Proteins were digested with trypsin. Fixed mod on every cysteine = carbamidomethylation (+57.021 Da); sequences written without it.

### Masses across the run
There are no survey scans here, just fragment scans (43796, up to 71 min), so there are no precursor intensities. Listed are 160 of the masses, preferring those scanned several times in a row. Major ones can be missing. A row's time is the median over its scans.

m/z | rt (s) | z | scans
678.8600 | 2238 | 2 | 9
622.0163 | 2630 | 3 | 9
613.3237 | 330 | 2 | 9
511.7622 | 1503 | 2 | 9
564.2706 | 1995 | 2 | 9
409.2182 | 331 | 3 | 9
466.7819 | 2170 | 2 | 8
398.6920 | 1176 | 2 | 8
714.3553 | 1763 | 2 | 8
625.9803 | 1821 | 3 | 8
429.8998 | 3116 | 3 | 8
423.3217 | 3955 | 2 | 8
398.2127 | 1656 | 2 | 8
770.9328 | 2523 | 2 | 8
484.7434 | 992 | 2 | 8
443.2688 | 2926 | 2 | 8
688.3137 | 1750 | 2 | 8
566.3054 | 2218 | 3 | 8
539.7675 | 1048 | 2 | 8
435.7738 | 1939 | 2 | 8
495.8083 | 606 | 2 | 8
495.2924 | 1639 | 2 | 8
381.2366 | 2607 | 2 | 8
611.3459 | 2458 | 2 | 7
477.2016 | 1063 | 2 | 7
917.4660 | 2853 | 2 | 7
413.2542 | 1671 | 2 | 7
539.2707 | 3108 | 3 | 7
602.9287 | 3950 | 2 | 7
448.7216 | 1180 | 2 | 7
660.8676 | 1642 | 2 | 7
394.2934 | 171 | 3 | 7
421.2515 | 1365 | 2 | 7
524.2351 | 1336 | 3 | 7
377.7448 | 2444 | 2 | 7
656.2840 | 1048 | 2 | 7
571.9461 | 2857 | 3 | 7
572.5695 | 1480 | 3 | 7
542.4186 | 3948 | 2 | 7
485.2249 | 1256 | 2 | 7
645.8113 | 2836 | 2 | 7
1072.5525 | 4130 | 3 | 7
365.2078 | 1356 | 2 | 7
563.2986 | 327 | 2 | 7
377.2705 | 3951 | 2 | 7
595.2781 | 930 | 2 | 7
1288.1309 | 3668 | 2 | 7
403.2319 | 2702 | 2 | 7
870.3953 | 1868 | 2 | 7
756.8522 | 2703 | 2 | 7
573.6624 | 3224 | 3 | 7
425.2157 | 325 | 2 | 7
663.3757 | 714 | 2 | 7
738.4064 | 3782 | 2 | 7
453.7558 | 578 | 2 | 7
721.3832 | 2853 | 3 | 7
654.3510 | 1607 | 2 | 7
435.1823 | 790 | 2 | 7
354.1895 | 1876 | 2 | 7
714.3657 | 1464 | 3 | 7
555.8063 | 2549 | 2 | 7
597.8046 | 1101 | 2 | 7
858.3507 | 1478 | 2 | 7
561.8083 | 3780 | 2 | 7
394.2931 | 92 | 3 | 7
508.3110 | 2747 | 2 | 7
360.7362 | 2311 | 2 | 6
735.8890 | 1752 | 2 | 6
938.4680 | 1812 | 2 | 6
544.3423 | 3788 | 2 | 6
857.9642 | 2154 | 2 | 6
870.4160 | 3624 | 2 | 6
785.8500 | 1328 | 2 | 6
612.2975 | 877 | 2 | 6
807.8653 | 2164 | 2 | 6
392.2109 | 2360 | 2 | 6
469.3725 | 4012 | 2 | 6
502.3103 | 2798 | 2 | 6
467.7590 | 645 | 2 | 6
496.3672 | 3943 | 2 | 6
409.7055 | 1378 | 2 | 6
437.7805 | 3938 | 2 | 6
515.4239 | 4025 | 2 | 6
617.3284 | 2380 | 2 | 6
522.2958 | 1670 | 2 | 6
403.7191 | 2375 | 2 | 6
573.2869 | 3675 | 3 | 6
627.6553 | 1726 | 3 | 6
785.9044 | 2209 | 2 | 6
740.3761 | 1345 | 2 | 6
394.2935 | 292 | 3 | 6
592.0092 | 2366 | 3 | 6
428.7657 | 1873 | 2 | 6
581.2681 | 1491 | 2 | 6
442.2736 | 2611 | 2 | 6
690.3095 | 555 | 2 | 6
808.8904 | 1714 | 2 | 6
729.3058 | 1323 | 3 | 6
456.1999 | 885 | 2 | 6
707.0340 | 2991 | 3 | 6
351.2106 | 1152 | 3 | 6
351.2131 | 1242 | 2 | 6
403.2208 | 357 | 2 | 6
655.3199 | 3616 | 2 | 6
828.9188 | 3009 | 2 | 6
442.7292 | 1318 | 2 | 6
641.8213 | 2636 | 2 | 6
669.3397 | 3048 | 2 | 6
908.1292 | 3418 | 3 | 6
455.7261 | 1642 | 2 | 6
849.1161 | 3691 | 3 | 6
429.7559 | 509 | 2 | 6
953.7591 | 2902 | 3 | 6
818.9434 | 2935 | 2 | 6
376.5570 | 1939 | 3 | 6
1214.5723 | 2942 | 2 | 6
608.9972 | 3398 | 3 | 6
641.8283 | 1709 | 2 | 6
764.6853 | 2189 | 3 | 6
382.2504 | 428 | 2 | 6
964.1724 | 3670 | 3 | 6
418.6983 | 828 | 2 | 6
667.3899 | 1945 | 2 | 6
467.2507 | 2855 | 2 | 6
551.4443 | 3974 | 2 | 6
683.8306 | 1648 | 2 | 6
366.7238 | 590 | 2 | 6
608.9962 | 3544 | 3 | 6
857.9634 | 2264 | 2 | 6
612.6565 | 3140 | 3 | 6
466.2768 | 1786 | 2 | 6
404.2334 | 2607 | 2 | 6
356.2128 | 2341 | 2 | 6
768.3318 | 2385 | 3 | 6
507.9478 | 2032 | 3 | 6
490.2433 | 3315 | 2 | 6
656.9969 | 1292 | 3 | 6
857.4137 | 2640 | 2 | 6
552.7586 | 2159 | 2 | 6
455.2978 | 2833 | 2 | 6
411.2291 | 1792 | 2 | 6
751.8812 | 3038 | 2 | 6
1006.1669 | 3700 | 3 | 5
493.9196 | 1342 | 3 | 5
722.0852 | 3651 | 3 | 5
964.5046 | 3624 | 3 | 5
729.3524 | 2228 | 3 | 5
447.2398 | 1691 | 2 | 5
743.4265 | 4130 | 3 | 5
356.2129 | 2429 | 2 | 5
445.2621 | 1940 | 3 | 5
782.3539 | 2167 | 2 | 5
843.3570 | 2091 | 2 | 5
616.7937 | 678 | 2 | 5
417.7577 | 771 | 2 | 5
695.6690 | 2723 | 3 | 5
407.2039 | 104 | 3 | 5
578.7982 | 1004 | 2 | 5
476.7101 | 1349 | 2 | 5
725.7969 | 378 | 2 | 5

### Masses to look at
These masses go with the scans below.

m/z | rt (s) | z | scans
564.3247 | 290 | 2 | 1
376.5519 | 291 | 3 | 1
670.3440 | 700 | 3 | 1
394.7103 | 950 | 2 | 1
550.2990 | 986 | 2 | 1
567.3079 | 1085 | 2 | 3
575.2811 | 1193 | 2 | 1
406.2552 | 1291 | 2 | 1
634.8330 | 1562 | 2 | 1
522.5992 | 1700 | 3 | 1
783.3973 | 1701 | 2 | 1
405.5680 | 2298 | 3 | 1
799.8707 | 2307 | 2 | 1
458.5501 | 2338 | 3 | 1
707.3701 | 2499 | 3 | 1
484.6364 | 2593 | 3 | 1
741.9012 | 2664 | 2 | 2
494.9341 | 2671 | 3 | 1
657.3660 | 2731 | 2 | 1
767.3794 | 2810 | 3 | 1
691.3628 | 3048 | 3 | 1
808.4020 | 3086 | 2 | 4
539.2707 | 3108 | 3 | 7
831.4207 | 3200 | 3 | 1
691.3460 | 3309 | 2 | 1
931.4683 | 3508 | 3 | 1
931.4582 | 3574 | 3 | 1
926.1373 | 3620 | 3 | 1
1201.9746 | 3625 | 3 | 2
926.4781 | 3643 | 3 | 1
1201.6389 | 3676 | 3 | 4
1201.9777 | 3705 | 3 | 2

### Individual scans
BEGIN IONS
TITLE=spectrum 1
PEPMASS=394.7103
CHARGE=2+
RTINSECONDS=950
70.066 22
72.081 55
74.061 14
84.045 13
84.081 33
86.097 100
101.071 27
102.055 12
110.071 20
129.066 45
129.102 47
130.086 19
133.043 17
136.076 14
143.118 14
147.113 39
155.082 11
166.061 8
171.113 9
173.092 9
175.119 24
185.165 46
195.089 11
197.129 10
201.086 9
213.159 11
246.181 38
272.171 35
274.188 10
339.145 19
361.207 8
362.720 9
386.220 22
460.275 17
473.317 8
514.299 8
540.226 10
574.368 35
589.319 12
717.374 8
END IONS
Top candidate: AGAEVDVK (near certain)
Interpreted peaks:
  72.081 imm(V)
  84.045 imm(E-18)
  84.081 imm(K-17)
  101.071 a(2)
  102.055 imm(E)
  129.066 b(2)
  129.102 y(1)-18
  130.086 y(1)-17
  147.113 y(1)
  246.181 y(2)
  361.207 y(3)
  460.275 y(4)
  589.319 y(5)
  717.374 y(7)

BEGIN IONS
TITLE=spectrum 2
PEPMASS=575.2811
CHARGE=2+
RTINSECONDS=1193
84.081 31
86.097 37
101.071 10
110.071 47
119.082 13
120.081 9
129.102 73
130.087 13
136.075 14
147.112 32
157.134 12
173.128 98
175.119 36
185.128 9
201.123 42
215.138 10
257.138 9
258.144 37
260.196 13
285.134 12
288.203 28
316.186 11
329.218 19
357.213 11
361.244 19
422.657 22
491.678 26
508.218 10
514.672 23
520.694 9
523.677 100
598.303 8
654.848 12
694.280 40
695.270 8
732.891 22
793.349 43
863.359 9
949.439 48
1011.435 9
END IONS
Top candidate: TVGVVGESGCGK (near certain)
Interpreted peaks:
  84.081 imm(K-17)
  129.102 y(1)-18
  130.087 y(1)-17
  147.112 y(1)
  173.128 a(2)
  201.123 b(2)
  258.144 b(3)
  329.218 a(4)
  357.213 b(4)
  508.218 y(5)
  694.280 y(7)
  793.349 y(8)
  949.439 y(10)

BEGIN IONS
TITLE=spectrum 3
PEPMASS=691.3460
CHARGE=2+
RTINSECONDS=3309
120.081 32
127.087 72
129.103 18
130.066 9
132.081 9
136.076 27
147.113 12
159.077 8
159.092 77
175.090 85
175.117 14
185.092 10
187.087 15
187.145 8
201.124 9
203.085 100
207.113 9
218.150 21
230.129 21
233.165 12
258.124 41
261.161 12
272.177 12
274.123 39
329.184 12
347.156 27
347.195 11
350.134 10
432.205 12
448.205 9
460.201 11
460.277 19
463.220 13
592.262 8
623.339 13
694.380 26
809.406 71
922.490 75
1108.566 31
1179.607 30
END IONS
Top candidate: AMAWLDAYLEAK (near certain)
Interpreted peaks:
  129.103 y(1)-18
  136.076 imm(Y)
  147.113 y(1)
  159.092 imm(W)
  175.090 a(2)
  201.124 y(2)-17
  203.085 b(2)
  218.150 y(2)
  230.129 int. AW-28
  258.124 int. AW
  274.123 b(3)
  329.184 y(3)-18
  347.195 y(3)
  350.134 int. DAY
  432.205 a(4)
  460.201 b(4)
  460.277 y(4)
  463.220 int. LDAY
  623.339 y(5)
  694.380 y(6)
  809.406 y(7)
  922.490 y(8)
  1108.566 y(9)
  1179.607 y(10)

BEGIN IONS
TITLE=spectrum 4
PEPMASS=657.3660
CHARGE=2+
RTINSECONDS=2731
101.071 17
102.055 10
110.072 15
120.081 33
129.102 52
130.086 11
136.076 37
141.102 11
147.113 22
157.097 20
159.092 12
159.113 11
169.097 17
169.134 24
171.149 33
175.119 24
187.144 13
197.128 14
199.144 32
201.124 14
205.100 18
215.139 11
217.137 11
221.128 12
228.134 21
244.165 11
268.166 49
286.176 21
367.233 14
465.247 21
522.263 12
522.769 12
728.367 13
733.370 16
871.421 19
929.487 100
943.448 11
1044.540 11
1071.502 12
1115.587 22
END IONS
Top candidate: VVSVPVGEAMIGR (very likely)
Interpreted peaks:
  102.055 imm(E)
  171.149 a(2)
  175.119 y(1)
  199.144 b(2)
  268.166 b(3)-18
  286.176 b(3)
  367.233 b(4)-18
  465.247 y(9)(2+)
  733.370 y(7)
  929.487 y(9)
  1115.587 y(11)

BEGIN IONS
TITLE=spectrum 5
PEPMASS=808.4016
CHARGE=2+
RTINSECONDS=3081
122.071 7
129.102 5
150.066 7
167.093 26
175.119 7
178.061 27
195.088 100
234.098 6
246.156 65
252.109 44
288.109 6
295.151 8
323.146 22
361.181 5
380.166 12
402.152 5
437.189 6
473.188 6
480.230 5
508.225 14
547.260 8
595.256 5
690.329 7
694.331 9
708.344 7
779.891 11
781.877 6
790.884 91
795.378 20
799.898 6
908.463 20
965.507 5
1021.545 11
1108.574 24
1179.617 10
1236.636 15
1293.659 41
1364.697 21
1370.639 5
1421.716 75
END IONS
Top candidate: GHGAGGASILTFWDAR (near certain)
Interpreted peaks:
  167.093 a(2)
  175.119 y(1)
  195.088 b(2)
  234.098 b(3)-18
  246.156 y(2)
  252.109 b(3)
  295.151 a(4)
  323.146 b(4)
  361.181 y(3)
  380.166 b(5)
  437.189 b(6)
  480.230 a(7)
  508.225 b(7)
  547.260 y(4)
  595.256 b(8)
  690.329 b(9)-18
  694.331 y(5)
  708.344 b(9)
  779.891 y(15)(2+)
  795.378 y(6)
  908.463 y(7)
  1021.545 y(8)
  1108.574 y(9)
  1179.617 y(10)
  1236.636 y(11)
  1293.659 y(12)
  1364.697 y(13)
  1370.639 b(14)
  1421.716 y(14)

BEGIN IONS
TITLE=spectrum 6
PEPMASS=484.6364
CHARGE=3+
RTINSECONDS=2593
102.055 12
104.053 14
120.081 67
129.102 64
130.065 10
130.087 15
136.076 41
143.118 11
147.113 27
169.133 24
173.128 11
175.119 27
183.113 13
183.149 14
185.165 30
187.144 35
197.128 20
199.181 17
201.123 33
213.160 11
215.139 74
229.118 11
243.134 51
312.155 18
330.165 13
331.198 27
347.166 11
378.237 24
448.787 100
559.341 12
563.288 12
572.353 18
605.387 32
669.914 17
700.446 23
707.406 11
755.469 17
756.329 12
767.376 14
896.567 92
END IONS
Top candidate: IEVTIPVKGNIIR (near certain)
Interpreted peaks:
  102.055 imm(E)
  175.119 y(1)
  215.139 a(2)
  243.134 b(2)
  312.155 int. EVT-18
  330.165 int. EVT
  448.787 y(8)(2+)
  572.353 y(5)
  605.387 y(11)(2+)
  669.914 y(12)(2+)
  700.446 y(6)
  896.567 y(8)

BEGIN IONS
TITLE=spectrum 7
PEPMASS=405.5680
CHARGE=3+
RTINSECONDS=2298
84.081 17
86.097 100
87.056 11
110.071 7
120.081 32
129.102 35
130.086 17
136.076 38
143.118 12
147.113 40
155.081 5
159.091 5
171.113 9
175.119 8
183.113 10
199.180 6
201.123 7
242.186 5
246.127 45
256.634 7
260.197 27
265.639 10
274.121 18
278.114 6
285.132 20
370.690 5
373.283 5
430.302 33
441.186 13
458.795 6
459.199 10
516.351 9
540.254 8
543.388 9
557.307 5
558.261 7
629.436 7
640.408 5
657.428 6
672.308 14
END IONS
Top candidate: VYNYVKWIK via the M+2 peak (very likely); or NRDTGQIVAIK (long shot)
More than one peptide fits the precursor and some of the fragments.
Interpreted peaks, assuming the first:
  84.081 imm(K-17)
  86.097 imm(L/I)
  87.056 imm(N)
  129.102 y(1)-18
  130.086 y(1)-17
  136.076 imm(Y)
  147.113 y(1)
  159.091 imm(W)
  242.186 y(2)-18
  260.197 y(2)
  540.254 b(4)
  557.307 y(8)(2+)

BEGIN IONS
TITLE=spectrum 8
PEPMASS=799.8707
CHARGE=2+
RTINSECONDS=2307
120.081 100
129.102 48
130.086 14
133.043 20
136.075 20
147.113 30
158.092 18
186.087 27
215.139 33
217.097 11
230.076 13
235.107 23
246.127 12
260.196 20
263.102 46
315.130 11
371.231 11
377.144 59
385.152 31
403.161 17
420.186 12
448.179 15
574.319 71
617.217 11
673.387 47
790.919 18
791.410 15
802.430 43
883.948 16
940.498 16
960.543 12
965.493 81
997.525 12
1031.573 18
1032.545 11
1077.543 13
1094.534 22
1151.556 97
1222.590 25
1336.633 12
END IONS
Top candidate: FDNAGEYEVGQEIK (near certain)
Interpreted peaks:
  120.081 imm(F)
  129.102 y(1)-18
  130.086 y(1)-17
  136.075 imm(Y)
  147.113 y(1)
  158.092 int. NA-28
  186.087 int. NA
  230.076 int. DN
  235.107 a(2)
  260.196 y(2)
  263.102 b(2)
  315.130 int. GQE
  371.231 y(3)-18
  377.144 b(3)
  420.186 a(4)
  448.179 b(4)
  574.319 y(5)
  617.217 b(6)-17
  673.387 y(6)
  802.430 y(7)
  965.493 y(8)
  1094.534 y(9)
  1151.556 y(10)
  1222.590 y(11)
  1336.633 y(12)

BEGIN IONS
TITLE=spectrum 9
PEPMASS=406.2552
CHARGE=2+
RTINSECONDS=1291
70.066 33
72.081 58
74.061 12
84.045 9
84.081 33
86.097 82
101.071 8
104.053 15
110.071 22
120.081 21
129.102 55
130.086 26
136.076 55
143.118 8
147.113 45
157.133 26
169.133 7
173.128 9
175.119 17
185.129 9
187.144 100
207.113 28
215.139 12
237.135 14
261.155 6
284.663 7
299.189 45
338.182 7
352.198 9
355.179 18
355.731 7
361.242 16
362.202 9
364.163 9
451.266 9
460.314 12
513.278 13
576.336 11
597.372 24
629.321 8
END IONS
Top candidate: TIHVTLK (near certain)
Interpreted peaks:
  72.081 imm(V)
  74.061 a(1)
  84.081 imm(K-17)
  86.097 imm(L/I)
  110.071 imm(H)
  129.102 y(1)-18
  130.086 y(1)-17
  147.113 y(1)
  187.144 a(2)
  215.139 b(2)
  237.135 int. HV
  299.189 y(5)(2+)
  338.182 int. HVT
  352.198 b(3)
  355.731 y(6)(2+)
  361.242 y(3)
  451.266 b(4)
  460.314 y(4)
  597.372 y(5)

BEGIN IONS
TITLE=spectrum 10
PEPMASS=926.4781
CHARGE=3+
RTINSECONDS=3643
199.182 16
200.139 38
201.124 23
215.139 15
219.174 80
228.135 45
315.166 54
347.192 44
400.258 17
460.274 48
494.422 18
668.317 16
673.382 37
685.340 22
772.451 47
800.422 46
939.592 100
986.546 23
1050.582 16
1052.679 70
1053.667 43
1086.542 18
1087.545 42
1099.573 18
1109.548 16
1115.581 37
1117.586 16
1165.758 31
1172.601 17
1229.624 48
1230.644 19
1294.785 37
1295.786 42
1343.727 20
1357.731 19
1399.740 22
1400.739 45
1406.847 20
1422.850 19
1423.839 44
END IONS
Top candidate: ASMPGMMDTILNLGLNEDVVNVLAEK via the M+3 peak (likely); or ASMPGMMDTILN[Deamidated]LGLNEDVVNVLAEK via the M+2 peak (long shot)
The extra dalton could be deamidation or an isotope peak.
Interpreted peaks, assuming the first:
  347.192 y(3)
  460.274 y(4)
  673.382 y(6)
  772.451 y(7)
  986.546 y(9)
  1115.581 y(10)
  1229.624 y(11)
  1399.740 y(13)
  1400.739 y(13) isotope

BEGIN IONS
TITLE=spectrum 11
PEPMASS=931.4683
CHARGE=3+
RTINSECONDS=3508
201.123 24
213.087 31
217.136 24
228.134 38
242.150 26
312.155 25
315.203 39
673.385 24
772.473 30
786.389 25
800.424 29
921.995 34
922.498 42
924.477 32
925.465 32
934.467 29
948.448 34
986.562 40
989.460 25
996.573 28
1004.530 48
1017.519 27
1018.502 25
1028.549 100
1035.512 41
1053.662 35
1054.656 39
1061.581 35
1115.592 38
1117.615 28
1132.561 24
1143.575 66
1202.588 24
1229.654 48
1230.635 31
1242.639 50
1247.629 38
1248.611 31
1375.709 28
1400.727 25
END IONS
Top candidate: ASMP[Oxidation]GMMDTILNLGLNEDVVNVLAEK via the M+2 peak (long shot); or ASMPGMM[Oxidation]DTILNLGLNEDVVNVLAEK via the M+2 peak (long shot); or ASMPGM[Oxidation]MDTILNLGLNEDVVNVLAEK via the M+2 peak (long shot); or ASM[Oxidation]PGMMDTILNLGLNEDVVNVLAEK via the M+2 peak (long shot)
The site of the modification is ambiguous.
Interpreted peaks, assuming the first:
  673.385 y(6)
  986.562 y(9)
  1115.592 y(10)
  1229.654 y(11)
  1242.639 y(23)-17(2+)

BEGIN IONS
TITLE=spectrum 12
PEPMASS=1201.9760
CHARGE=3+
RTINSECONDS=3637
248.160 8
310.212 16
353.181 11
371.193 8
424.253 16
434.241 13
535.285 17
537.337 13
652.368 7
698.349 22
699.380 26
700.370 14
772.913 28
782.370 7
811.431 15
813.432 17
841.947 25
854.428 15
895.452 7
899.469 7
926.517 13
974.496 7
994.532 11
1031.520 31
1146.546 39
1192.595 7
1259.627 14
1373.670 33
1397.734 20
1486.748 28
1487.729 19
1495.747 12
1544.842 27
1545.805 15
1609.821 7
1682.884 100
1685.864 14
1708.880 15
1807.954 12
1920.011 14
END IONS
Top candidate: EIQVTELLDKLDFYVLPVLNIDGYIYTWTK via the M+2 peak (near certain)
Interpreted peaks:
  248.160 y(2)
  310.212 int. VLP
  353.181 b(3)-18
  371.193 b(3)
  424.253 int. PVLN
  434.241 y(3)
  535.285 y(4)
  537.337 int. PVLNI
  652.368 int. PVLNID
  698.349 y(5)
  699.380 b(12)(2+)
  772.913 b(13)(2+)
  811.431 y(6)
  813.432 b(7)
  841.947 y(14)(2+)
  926.517 b(8)
  974.496 y(7)
  1031.520 y(8)
  1146.546 y(9)
  1259.627 y(10)
  1373.670 y(11)
  1397.734 b(12)
  1486.748 y(12)
  1682.884 y(14)
  1920.011 b(16)

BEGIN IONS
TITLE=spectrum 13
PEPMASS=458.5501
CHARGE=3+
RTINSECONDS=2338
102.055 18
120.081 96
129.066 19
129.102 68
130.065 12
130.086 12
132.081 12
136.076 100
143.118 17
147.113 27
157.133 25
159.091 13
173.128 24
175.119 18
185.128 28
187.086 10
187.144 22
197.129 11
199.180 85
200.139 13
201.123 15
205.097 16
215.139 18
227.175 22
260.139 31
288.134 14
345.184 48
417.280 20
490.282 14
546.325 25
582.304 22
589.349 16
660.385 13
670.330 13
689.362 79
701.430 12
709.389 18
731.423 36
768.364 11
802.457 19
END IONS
Top candidate: TWDDFYEAAKK (near certain)
Interpreted peaks:
  102.055 imm(E)
  120.081 imm(F)
  129.102 y(1)-18
  130.086 y(1)-17
  136.076 imm(Y)
  147.113 y(1)
  159.091 imm(W)
  260.139 a(2)
  288.134 b(2)
  417.280 y(4)
  546.325 y(5)
  709.389 y(6)

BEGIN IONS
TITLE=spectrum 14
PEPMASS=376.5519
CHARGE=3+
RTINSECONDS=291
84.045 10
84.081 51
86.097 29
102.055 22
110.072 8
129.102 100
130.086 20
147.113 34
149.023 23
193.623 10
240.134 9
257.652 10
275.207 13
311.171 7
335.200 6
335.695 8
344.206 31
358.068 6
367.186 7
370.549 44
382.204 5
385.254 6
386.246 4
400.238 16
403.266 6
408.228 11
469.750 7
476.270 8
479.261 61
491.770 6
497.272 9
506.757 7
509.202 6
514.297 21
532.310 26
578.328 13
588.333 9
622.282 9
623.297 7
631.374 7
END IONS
Top candidate: EAKPAVEQKK (near certain)
Interpreted peaks:
  84.045 imm(E-18)
  84.081 imm(K-17)
  102.055 a(1)
  129.102 y(1)-18
  130.086 y(1)-17
  147.113 y(1)
  193.623 y(3)-17(2+)
  240.134 b(5)-18(2+)
  257.652 y(4)-18(2+)
  275.207 y(2)
  311.171 b(3)-18
  370.549 precursor-18(3+)
  385.254 y(3)-18
  386.246 y(3)-17
  400.238 y(7)(2+)
  403.266 y(3)
  408.228 b(4)-18
  479.261 b(5)-18
  497.272 b(5)
  514.297 y(4)-18
  532.310 y(4)
  578.328 b(6)-18
  631.374 y(5)

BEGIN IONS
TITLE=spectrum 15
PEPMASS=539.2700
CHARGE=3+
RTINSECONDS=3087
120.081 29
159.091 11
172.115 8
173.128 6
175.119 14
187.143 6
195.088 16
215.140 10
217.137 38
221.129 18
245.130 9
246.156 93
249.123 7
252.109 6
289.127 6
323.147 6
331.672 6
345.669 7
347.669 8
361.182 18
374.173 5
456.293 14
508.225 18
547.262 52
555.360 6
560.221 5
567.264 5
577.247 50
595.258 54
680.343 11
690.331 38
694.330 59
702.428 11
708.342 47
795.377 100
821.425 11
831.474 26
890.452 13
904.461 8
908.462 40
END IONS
Same neutral mass as scan 5, in a different charge state and at about the same time. The peaks in common include that scan's b(9), y(1), y(2), y(3), y(4), y(5), y(6) and y(7).
Top candidate: GHGAGGASILTFWDAR (near certain)
Interpreted peaks:
  120.081 imm(F)
  159.091 imm(W)
  175.119 y(1)
  187.143 int. LT-28
  195.088 b(2)
  215.140 int. LT
  221.129 int. TF-28
  246.156 y(2)
  249.123 int. TF
  252.109 b(3)
  289.127 b(8)-18(2+)
  323.147 b(4)
  345.669 b(9)-18(2+)
  347.669 y(5)(2+)
  361.182 y(3)
  508.225 b(7)
  547.262 y(4)
  567.264 a(8)
  577.247 b(8)-18
  595.258 b(8)
  680.343 a(9)
  690.331 b(9)-18
  694.330 y(5)
  708.342 b(9)
  795.377 y(6)
  821.425 b(10)
  890.452 y(7)-18
  904.461 b(11)-18
  908.462 y(7)

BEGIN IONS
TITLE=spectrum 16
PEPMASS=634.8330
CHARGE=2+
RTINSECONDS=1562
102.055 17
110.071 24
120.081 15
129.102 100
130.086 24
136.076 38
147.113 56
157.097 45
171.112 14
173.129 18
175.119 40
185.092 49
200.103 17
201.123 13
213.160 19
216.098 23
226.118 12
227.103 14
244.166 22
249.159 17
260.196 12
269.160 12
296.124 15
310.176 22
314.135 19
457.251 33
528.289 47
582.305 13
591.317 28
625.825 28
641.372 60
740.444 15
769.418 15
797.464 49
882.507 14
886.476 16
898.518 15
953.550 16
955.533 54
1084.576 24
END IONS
Top candidate: AP[Oxidation]EGTGVIAGGPAR (likely)
Interpreted peaks:
  102.055 imm(E)
  157.097 a(2)
  175.119 y(1)
  185.092 b(2)
  213.160 int. VI
  216.098 int. GTG
  226.118 int. GPA
  296.124 b(3)-18
  314.135 b(3)
  457.251 y(5)
  528.289 y(6)
  625.825 precursor-18(2+)
  641.372 y(7)
  740.444 y(8)
  797.464 y(9)
  898.518 y(10)
  955.533 y(11)
  1084.576 y(12)

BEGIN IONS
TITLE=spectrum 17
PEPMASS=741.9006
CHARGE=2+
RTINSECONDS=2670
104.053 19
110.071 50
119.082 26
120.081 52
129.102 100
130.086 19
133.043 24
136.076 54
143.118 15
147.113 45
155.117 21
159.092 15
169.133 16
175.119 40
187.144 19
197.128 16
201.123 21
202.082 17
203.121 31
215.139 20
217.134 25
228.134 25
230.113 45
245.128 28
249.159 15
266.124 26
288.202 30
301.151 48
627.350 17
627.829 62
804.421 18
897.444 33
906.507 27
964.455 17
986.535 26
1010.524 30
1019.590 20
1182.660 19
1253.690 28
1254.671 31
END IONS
Top candidate: TQAYIDKFVELR (near certain)
Interpreted peaks:
  120.081 imm(F)
  136.076 imm(Y)
  175.119 y(1)
  230.113 b(2)
  288.202 y(2)
  301.151 b(3)
  627.350 y(10)(2+)
  906.507 y(7)
  1019.590 y(8)
  1182.660 y(9)
  1253.690 y(10)

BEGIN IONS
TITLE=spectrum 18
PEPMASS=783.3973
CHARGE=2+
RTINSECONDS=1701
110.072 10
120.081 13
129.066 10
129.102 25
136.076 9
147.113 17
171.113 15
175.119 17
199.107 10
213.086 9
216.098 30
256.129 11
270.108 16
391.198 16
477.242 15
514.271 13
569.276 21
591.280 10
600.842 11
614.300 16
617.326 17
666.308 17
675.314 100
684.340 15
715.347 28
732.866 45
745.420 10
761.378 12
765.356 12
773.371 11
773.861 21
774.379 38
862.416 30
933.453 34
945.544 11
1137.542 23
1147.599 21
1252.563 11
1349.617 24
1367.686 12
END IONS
Top candidate: TPGYSDSLKGADNLK (near certain)
Interpreted peaks:
  129.102 y(1)-18
  136.076 imm(Y)
  147.113 y(1)
  171.113 a(2)
  199.107 b(2)
  256.129 b(3)
  617.326 y(6)
  684.340 y(13)(2+)
  732.866 y(14)(2+)
  745.420 y(7)
  774.379 precursor-18(2+)
  945.544 y(9)
  1147.599 y(11)
  1367.686 y(13)

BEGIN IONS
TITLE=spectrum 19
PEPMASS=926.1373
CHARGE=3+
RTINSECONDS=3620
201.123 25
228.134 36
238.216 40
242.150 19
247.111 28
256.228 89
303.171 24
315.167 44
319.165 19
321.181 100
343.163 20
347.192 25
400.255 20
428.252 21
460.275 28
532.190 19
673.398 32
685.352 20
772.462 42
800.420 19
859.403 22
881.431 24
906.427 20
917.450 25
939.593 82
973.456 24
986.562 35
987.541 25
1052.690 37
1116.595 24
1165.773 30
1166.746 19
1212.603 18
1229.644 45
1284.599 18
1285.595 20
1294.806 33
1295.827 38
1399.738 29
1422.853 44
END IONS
Top candidate: ASMPGMMDTILNLGLNEDVVNVLAEK via the M+2 peak (very likely)
Interpreted peaks:
  347.192 y(3)
  460.275 y(4)
  673.398 y(6)
  772.462 y(7)
  986.562 y(9)
  1212.603 y(11)-17
  1229.644 y(11)
  1399.738 y(13)

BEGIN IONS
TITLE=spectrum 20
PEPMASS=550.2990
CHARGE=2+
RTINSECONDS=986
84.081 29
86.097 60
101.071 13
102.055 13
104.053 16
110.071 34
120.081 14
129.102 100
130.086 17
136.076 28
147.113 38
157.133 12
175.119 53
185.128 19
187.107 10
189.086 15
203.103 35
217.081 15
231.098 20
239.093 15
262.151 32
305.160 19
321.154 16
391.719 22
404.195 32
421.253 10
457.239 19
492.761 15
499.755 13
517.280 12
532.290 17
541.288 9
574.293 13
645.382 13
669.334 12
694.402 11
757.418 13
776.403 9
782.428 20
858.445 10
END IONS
Top candidate: LAMHKLPCK via the M+2 peak (very likely)
Interpreted peaks:
  84.081 imm(K-17)
  86.097 imm(L/I)
  104.053 imm(M)
  110.071 imm(H)
  129.102 y(1)-18
  130.086 y(1)-17
  147.113 y(1)
  157.133 a(2)
  185.128 b(2)
  391.719 y(6)(2+)
  404.195 y(3)
  457.239 y(7)(2+)
  492.761 y(8)(2+)
  517.280 y(4)
  645.382 y(5)
  694.402 b(6)
  782.428 y(6)

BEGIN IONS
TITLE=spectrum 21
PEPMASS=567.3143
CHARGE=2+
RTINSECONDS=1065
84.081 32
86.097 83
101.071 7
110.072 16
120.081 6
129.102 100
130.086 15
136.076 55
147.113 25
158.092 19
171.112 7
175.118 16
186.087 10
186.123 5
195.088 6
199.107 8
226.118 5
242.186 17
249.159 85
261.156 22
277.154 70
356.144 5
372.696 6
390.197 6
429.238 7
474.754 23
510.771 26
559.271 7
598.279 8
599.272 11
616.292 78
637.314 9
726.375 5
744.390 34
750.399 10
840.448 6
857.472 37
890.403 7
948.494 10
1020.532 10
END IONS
Top candidate: IYIKPEENK (near certain)
Interpreted peaks:
  84.081 imm(K-17)
  86.097 imm(L/I)
  129.102 y(1)-18
  130.086 y(1)-17
  136.076 imm(Y)
  147.113 y(1)
  242.186 int. IK
  249.159 a(2)
  261.156 y(2)
  277.154 b(2)
  356.144 int. PEE
  372.696 y(6)(2+)
  390.197 y(3)
  429.238 y(7)(2+)
  510.771 y(8)(2+)
  598.279 y(5)-18
  599.272 y(5)-17
  616.292 y(5)
  726.375 y(6)-18
  744.390 y(6)
  840.448 y(7)-17
  857.472 y(7)
  1020.532 y(8)

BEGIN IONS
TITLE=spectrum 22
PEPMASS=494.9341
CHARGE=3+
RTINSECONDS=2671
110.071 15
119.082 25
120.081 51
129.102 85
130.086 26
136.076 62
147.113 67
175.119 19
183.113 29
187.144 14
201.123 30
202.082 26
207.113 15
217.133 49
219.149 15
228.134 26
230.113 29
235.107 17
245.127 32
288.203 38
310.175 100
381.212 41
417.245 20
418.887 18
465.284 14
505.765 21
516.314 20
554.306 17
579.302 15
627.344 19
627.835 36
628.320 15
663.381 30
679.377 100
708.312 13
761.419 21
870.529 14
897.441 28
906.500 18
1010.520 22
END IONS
The same neutral mass as scan 17, at another charge and at about the same time. Shared peaks include that scan's b(2), y(1), y(2), y(7) and y(10)(2+).
Top candidate: TQAYIDKFVELR (very likely)
Interpreted peaks:
  120.081 imm(F)
  136.076 imm(Y)
  175.119 y(1)
  230.113 b(2)
  288.203 y(2)
  417.245 y(3)
  516.314 y(4)
  627.344 y(10)(2+)
  663.381 y(5)
  906.500 y(7)

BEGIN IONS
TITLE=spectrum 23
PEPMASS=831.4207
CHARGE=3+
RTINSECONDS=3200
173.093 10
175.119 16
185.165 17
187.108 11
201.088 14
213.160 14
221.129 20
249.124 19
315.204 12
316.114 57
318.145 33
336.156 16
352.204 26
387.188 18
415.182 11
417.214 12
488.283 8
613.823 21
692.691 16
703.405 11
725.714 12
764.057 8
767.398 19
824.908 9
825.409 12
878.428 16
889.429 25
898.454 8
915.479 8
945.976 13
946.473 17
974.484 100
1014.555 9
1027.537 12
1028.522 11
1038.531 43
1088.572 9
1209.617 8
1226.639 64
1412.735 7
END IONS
Top candidate: AEDVKGIEDALAEAYPDWSVRR via the M+2 peak (near certain)
Interpreted peaks:
  173.093 a(2)
  175.119 y(1)
  187.108 int. SV
  201.088 b(2)
  316.114 b(3)
  352.204 y(5)(2+)
  387.188 a(4)
  415.182 b(4)
  703.405 y(5)
  725.714 y(19)(3+)
  764.057 y(20)(3+)
  767.398 y(13)(2+)
  824.908 y(14)(2+)
  825.409 b(8)-17
  889.429 y(15)(2+)
  898.454 y(7)-17
  915.479 y(7)
  945.976 y(16)(2+)
  946.473 y(16)(2+) isotope
  974.484 y(17)(2+)
  1038.531 y(18)(2+)

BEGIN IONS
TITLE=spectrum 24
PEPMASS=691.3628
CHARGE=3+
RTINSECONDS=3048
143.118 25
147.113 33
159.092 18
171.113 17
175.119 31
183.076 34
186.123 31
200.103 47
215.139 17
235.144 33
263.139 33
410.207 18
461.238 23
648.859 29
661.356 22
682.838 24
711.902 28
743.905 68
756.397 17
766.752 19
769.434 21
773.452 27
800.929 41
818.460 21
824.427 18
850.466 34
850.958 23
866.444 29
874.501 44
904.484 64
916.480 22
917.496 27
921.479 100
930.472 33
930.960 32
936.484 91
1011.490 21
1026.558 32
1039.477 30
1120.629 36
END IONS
Top candidate: AQGDVNPIGLVVSVDRM[Oxidation]ER via the M+1 peak (very likely); or AQGDVNP[Oxidation]IGLVVSVDRMER via the M+1 peak (long shot)
The site of the modification is ambiguous.
Interpreted peaks, assuming the first:
  175.119 y(1)
  183.076 b(2)-17
  200.103 b(2)
  711.902 y(13)-64(2+)
  743.905 y(13)(2+)
  800.929 y(14)(2+)
  818.460 y(15)-64(2+)
  850.466 y(15)(2+)
  904.484 y(17)-64(2+)
  936.484 y(17)(2+)

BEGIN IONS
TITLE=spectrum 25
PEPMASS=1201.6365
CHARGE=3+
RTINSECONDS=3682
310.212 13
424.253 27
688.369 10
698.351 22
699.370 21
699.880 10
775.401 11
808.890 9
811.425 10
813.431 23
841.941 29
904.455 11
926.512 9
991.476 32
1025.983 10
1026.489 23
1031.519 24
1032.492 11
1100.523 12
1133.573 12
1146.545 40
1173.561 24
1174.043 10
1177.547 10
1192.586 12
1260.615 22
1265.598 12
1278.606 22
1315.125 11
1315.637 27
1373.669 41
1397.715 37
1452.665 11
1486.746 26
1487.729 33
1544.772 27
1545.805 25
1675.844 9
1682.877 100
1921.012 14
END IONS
Top candidate: EIQ[Deamidated]VTELLDKLDFYVLPVLNIDGYIYTWTK (long shot); or EIQVTELLDKLDFYVLPVLNIDGYIYTWTK via the M+1 peak (long shot)
The extra dalton could be deamidation or an isotope peak.
Interpreted peaks, assuming the first:
  310.212 int. VLP
  424.253 int. PVLN
  698.351 y(5)
  811.425 y(6)
  841.941 y(14)(2+)
  1031.519 y(8)
  1146.545 y(9)
  1373.669 y(11)
  1486.746 y(12)
  1545.805 b(13)
  1682.877 y(14)
  1921.012 b(16)

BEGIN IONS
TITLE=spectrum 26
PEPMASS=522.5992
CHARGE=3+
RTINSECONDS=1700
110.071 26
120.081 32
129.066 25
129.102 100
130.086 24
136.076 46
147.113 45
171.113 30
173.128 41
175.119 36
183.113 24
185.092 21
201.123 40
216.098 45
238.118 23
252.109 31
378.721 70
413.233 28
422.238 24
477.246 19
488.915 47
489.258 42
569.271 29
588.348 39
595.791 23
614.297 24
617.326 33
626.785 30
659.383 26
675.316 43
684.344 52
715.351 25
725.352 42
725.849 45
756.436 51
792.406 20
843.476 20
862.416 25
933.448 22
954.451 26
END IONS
Same neutral mass as scan 18, at another charge and at about the same time. Shared peaks include that scan's y(1), y(6) and y(13)(2+).
Top candidate: TPGYSDSLKGADNLK (very likely)
Interpreted peaks:
  129.102 y(1)-18
  130.086 y(1)-17
  136.076 imm(Y)
  147.113 y(1)
  171.113 a(2)
  238.118 b(3)-18
  488.915 y(14)(3+)
  489.258 y(4)
  617.326 y(6)
  684.344 y(13)(2+)

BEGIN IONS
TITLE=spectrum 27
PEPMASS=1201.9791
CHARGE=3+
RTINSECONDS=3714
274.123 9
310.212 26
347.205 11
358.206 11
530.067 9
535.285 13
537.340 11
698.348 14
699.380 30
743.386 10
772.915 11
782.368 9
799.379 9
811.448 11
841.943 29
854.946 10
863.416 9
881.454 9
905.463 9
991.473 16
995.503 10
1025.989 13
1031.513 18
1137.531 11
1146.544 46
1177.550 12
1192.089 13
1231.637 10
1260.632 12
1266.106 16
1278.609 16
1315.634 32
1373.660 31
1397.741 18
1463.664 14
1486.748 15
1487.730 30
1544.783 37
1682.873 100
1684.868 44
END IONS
Top candidate: EIQVTELLDKLDFYVLPVLNIDGYIYTWTK via the M+2 peak (very likely)
Interpreted peaks:
  310.212 int. VLP
  535.285 y(4)
  537.340 int. PVLNI
  698.348 y(5)
  699.380 b(12)(2+)
  772.915 b(13)(2+)
  811.448 y(6)
  841.943 y(14)(2+)
  1031.513 y(8)
  1146.544 y(9)
  1373.660 y(11)
  1397.741 b(12)
  1486.748 y(12)
  1682.873 y(14)

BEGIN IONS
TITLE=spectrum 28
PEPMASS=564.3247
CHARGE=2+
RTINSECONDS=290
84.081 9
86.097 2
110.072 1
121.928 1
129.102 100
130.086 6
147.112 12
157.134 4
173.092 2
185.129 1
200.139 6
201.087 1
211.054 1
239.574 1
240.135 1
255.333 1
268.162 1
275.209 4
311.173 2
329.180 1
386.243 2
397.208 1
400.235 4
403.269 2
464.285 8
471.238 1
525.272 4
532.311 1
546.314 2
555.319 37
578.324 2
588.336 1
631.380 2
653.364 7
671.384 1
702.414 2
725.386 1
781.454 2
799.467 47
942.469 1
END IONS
The same neutral mass as scan 14, at another charge and at about the same time. Recurring here: that scan's y(1), y(2), y(3), y(4), y(5) and y(7)(2+).
Top candidate: EAKPAVEQKK (near certain)
Interpreted peaks:
  84.081 imm(K-17)
  129.102 y(1)-18
  130.086 y(1)-17
  147.112 y(1)
  173.092 a(2)
  200.139 int. AK
  201.087 b(2)
  240.135 b(5)-18(2+)
  275.209 y(2)
  311.173 b(3)-18
  329.180 b(3)
  386.243 y(3)-17
  397.208 int. PAVE
  400.235 y(7)(2+)
  403.269 y(3)
  464.285 y(8)(2+)
  532.311 y(4)
  555.319 precursor-18(2+)
  578.324 b(6)-18
  631.380 y(5)
  653.364 int. PAVEQK
  702.414 y(6)
  725.386 b(7)
  781.454 y(7)-18
  799.467 y(7)

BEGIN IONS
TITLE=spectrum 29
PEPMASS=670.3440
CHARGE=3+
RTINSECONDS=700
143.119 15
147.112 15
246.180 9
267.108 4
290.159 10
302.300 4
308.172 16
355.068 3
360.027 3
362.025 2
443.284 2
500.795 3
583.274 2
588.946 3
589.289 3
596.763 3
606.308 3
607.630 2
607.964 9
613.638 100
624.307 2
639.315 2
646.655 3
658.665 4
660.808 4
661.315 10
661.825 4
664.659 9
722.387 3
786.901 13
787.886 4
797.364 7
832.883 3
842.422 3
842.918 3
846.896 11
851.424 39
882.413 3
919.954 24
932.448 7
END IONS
Top candidate: AVHEENAEEDRKQQVVK (very likely)
Interpreted peaks:
  143.119 a(2)
  147.112 y(1)
  246.180 y(2)
  267.108 int. HE
  290.159 b(3)-18
  308.172 b(3)
  443.284 y(7)(2+)
  500.795 y(8)(2+)
  613.638 y(15)(3+)
  646.655 y(16)(3+)
  664.659 precursor-17(3+)
  722.387 y(12)(2+)
  786.901 y(13)(2+)
  832.883 b(14)(2+)
  842.422 y(14)-18(2+)
  842.918 y(14)-17(2+)
  851.424 y(14)(2+)
  882.413 b(15)(2+)
  919.954 y(15)(2+)

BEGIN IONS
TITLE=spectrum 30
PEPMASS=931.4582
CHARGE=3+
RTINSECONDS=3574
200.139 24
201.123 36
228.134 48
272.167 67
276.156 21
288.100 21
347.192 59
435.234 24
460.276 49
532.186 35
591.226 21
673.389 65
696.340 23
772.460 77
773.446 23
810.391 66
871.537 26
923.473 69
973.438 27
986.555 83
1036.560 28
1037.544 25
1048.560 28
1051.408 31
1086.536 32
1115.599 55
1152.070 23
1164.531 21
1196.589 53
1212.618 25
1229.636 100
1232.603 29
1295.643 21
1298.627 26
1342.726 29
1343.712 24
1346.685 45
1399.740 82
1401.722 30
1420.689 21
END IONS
Top candidate: ASM[Oxidation]PGMMDTILN[Deamidated]LGLNEDVVNVLAEK via the M+1 peak (likely); or ASM[Oxidation]PGMMDTILNLGLNEDVVNVLAEK via the M+2 peak (long shot)
The extra dalton could be deamidation or an isotope peak.
Interpreted peaks, assuming the first:
  200.139 int. LN-28
  228.134 int. LN
  276.156 y(2)
  288.100 b(3)-18
  347.192 y(3)
  460.276 y(4)
  591.226 b(6)
  673.389 y(6)
  772.460 y(7)
  871.537 y(8)
  986.555 y(9)
  1115.599 y(10)
  1212.618 y(11)-17
  1229.636 y(11)
  1342.726 y(12)
  1399.740 y(13)

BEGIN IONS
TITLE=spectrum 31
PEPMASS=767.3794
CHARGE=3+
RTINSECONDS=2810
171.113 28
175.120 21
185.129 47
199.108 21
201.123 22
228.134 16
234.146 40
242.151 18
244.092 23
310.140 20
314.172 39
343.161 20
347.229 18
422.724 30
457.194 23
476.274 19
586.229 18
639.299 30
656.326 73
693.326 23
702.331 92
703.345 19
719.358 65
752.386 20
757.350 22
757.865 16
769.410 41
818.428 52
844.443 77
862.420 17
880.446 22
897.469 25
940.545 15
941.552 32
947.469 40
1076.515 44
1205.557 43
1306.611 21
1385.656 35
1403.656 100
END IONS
Top candidate: IAEVENIQPTEEEVNEEISK (near certain)
Interpreted peaks:
  171.113 int. PT-28
  185.129 b(2)
  199.108 int. PT
  201.123 int. IS
  228.134 int. NI
  234.146 y(2)
  242.151 int. IQ
  244.092 int. EN
  314.172 b(3)
  343.161 int. VEN
  347.229 y(3)
  457.194 int. PTEE
  476.274 y(4)
  639.299 b(6)-17
  656.326 b(6)
  693.326 y(12)-18(2+)
  702.331 y(12)(2+)
  719.358 y(6)
  752.386 b(7)-17
  757.350 y(13)-18(2+)
  769.410 b(7)
  818.428 y(7)
  880.446 b(8)-17
  897.469 b(8)
  947.469 y(8)
  1076.515 y(9)
  1205.557 y(10)
  1306.611 y(11)
  1385.656 y(12)-18
  1403.656 y(12)

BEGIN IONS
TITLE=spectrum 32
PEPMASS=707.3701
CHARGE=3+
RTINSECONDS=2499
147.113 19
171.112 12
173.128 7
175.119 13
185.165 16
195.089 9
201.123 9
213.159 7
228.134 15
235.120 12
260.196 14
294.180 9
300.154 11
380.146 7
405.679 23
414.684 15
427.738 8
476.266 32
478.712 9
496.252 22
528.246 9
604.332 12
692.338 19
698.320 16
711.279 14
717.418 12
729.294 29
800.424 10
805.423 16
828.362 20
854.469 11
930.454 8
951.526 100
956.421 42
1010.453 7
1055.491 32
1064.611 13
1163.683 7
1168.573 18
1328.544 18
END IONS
Top candidate: HGDFGGGTVQVIPHITNEIK via the M+1 peak (near certain)
Interpreted peaks:
  147.113 y(1)
  173.128 int. TV-28
  185.165 int. VI-28
  195.089 b(2)
  201.123 int. TV
  213.159 int. VI
  228.134 int. VQ
  235.120 int. PH
  260.196 y(2)
  405.679 b(9)-18(2+)
  414.684 b(9)(2+)
  427.738 y(7)(2+)
  476.266 y(8)(2+)
  478.712 b(10)(2+)
  528.246 b(11)(2+)
  604.332 y(5)
  692.338 int. PHITNE
  711.279 b(8)-18
  717.418 y(6)
  729.294 b(8)
  828.362 b(9)
  854.469 y(7)
  930.454 b(18)(2+)
  951.526 y(8)
  956.421 b(10)
  1055.491 b(11)
  1064.611 y(9)
  1163.683 y(10)
  1168.573 b(12)

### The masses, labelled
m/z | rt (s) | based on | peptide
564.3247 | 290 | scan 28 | EAKPAVEQKK
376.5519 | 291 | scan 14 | EAKPAVEQKK
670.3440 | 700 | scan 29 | AVHEENAEEDRKQQVVK
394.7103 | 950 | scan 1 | AGAEVDVK
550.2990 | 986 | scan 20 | LAMHKLPCK via the M+2 peak
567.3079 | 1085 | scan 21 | IYIKPEENK
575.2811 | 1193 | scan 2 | TVGVVGESGCGK
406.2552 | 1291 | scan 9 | TIHVTLK
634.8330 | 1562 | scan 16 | AP[Oxidation]EGTGVIAGGPAR (uncertain)
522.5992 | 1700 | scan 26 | TPGYSDSLKGADNLK
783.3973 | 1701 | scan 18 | TPGYSDSLKGADNLK
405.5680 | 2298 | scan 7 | VYNYVKWIK via the M+2 peak
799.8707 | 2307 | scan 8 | FDNAGEYEVGQEIK
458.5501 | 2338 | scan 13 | TWDDFYEAAKK
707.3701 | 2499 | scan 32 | HGDFGGGTVQVIPHITNEIK via the M+1 peak
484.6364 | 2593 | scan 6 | IEVTIPVKGNIIR
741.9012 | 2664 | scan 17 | TQAYIDKFVELR
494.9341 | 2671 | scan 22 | TQAYIDKFVELR
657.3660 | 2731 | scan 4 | VVSVPVGEAMIGR
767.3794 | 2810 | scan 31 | IAEVENIQPTEEEVNEEISK
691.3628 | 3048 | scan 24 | AQGDVNPIGLVVSVDRM[Oxidation]ER via the M+1 peak (site uncertain)
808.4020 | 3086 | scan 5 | GHGAGGASILTFWDAR
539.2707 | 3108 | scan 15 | GHGAGGASILTFWDAR
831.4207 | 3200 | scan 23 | AEDVKGIEDALAEAYPDWSVRR via the M+2 peak
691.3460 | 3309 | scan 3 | AMAWLDAYLEAK
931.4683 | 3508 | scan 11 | ASMP[Oxidation]GMMDTILNLGLNEDVVNVLAEK via the M+2 peak (only a guess)
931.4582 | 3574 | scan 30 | ASM[Oxidation]PGMMDTILN[Deamidated]LGLNEDVVNVLAEK via the M+1 peak (uncertain)
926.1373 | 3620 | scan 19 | ASMPGMMDTILNLGLNEDVVNVLAEK via the M+2 peak
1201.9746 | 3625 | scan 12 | EIQVTELLDKLDFYVLPVLNIDGYIYTWTK via the M+2 peak
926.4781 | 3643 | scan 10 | ASMPGMMDTILNLGLNEDVVNVLAEK via the M+3 peak (uncertain)
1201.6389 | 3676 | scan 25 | EIQ[Deamidated]VTELLDKLDFYVLPVLNIDGYIYTWTK (only a guess)
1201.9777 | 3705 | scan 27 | EIQVTELLDKLDFYVLPVLNIDGYIYTWTK via the M+2 peak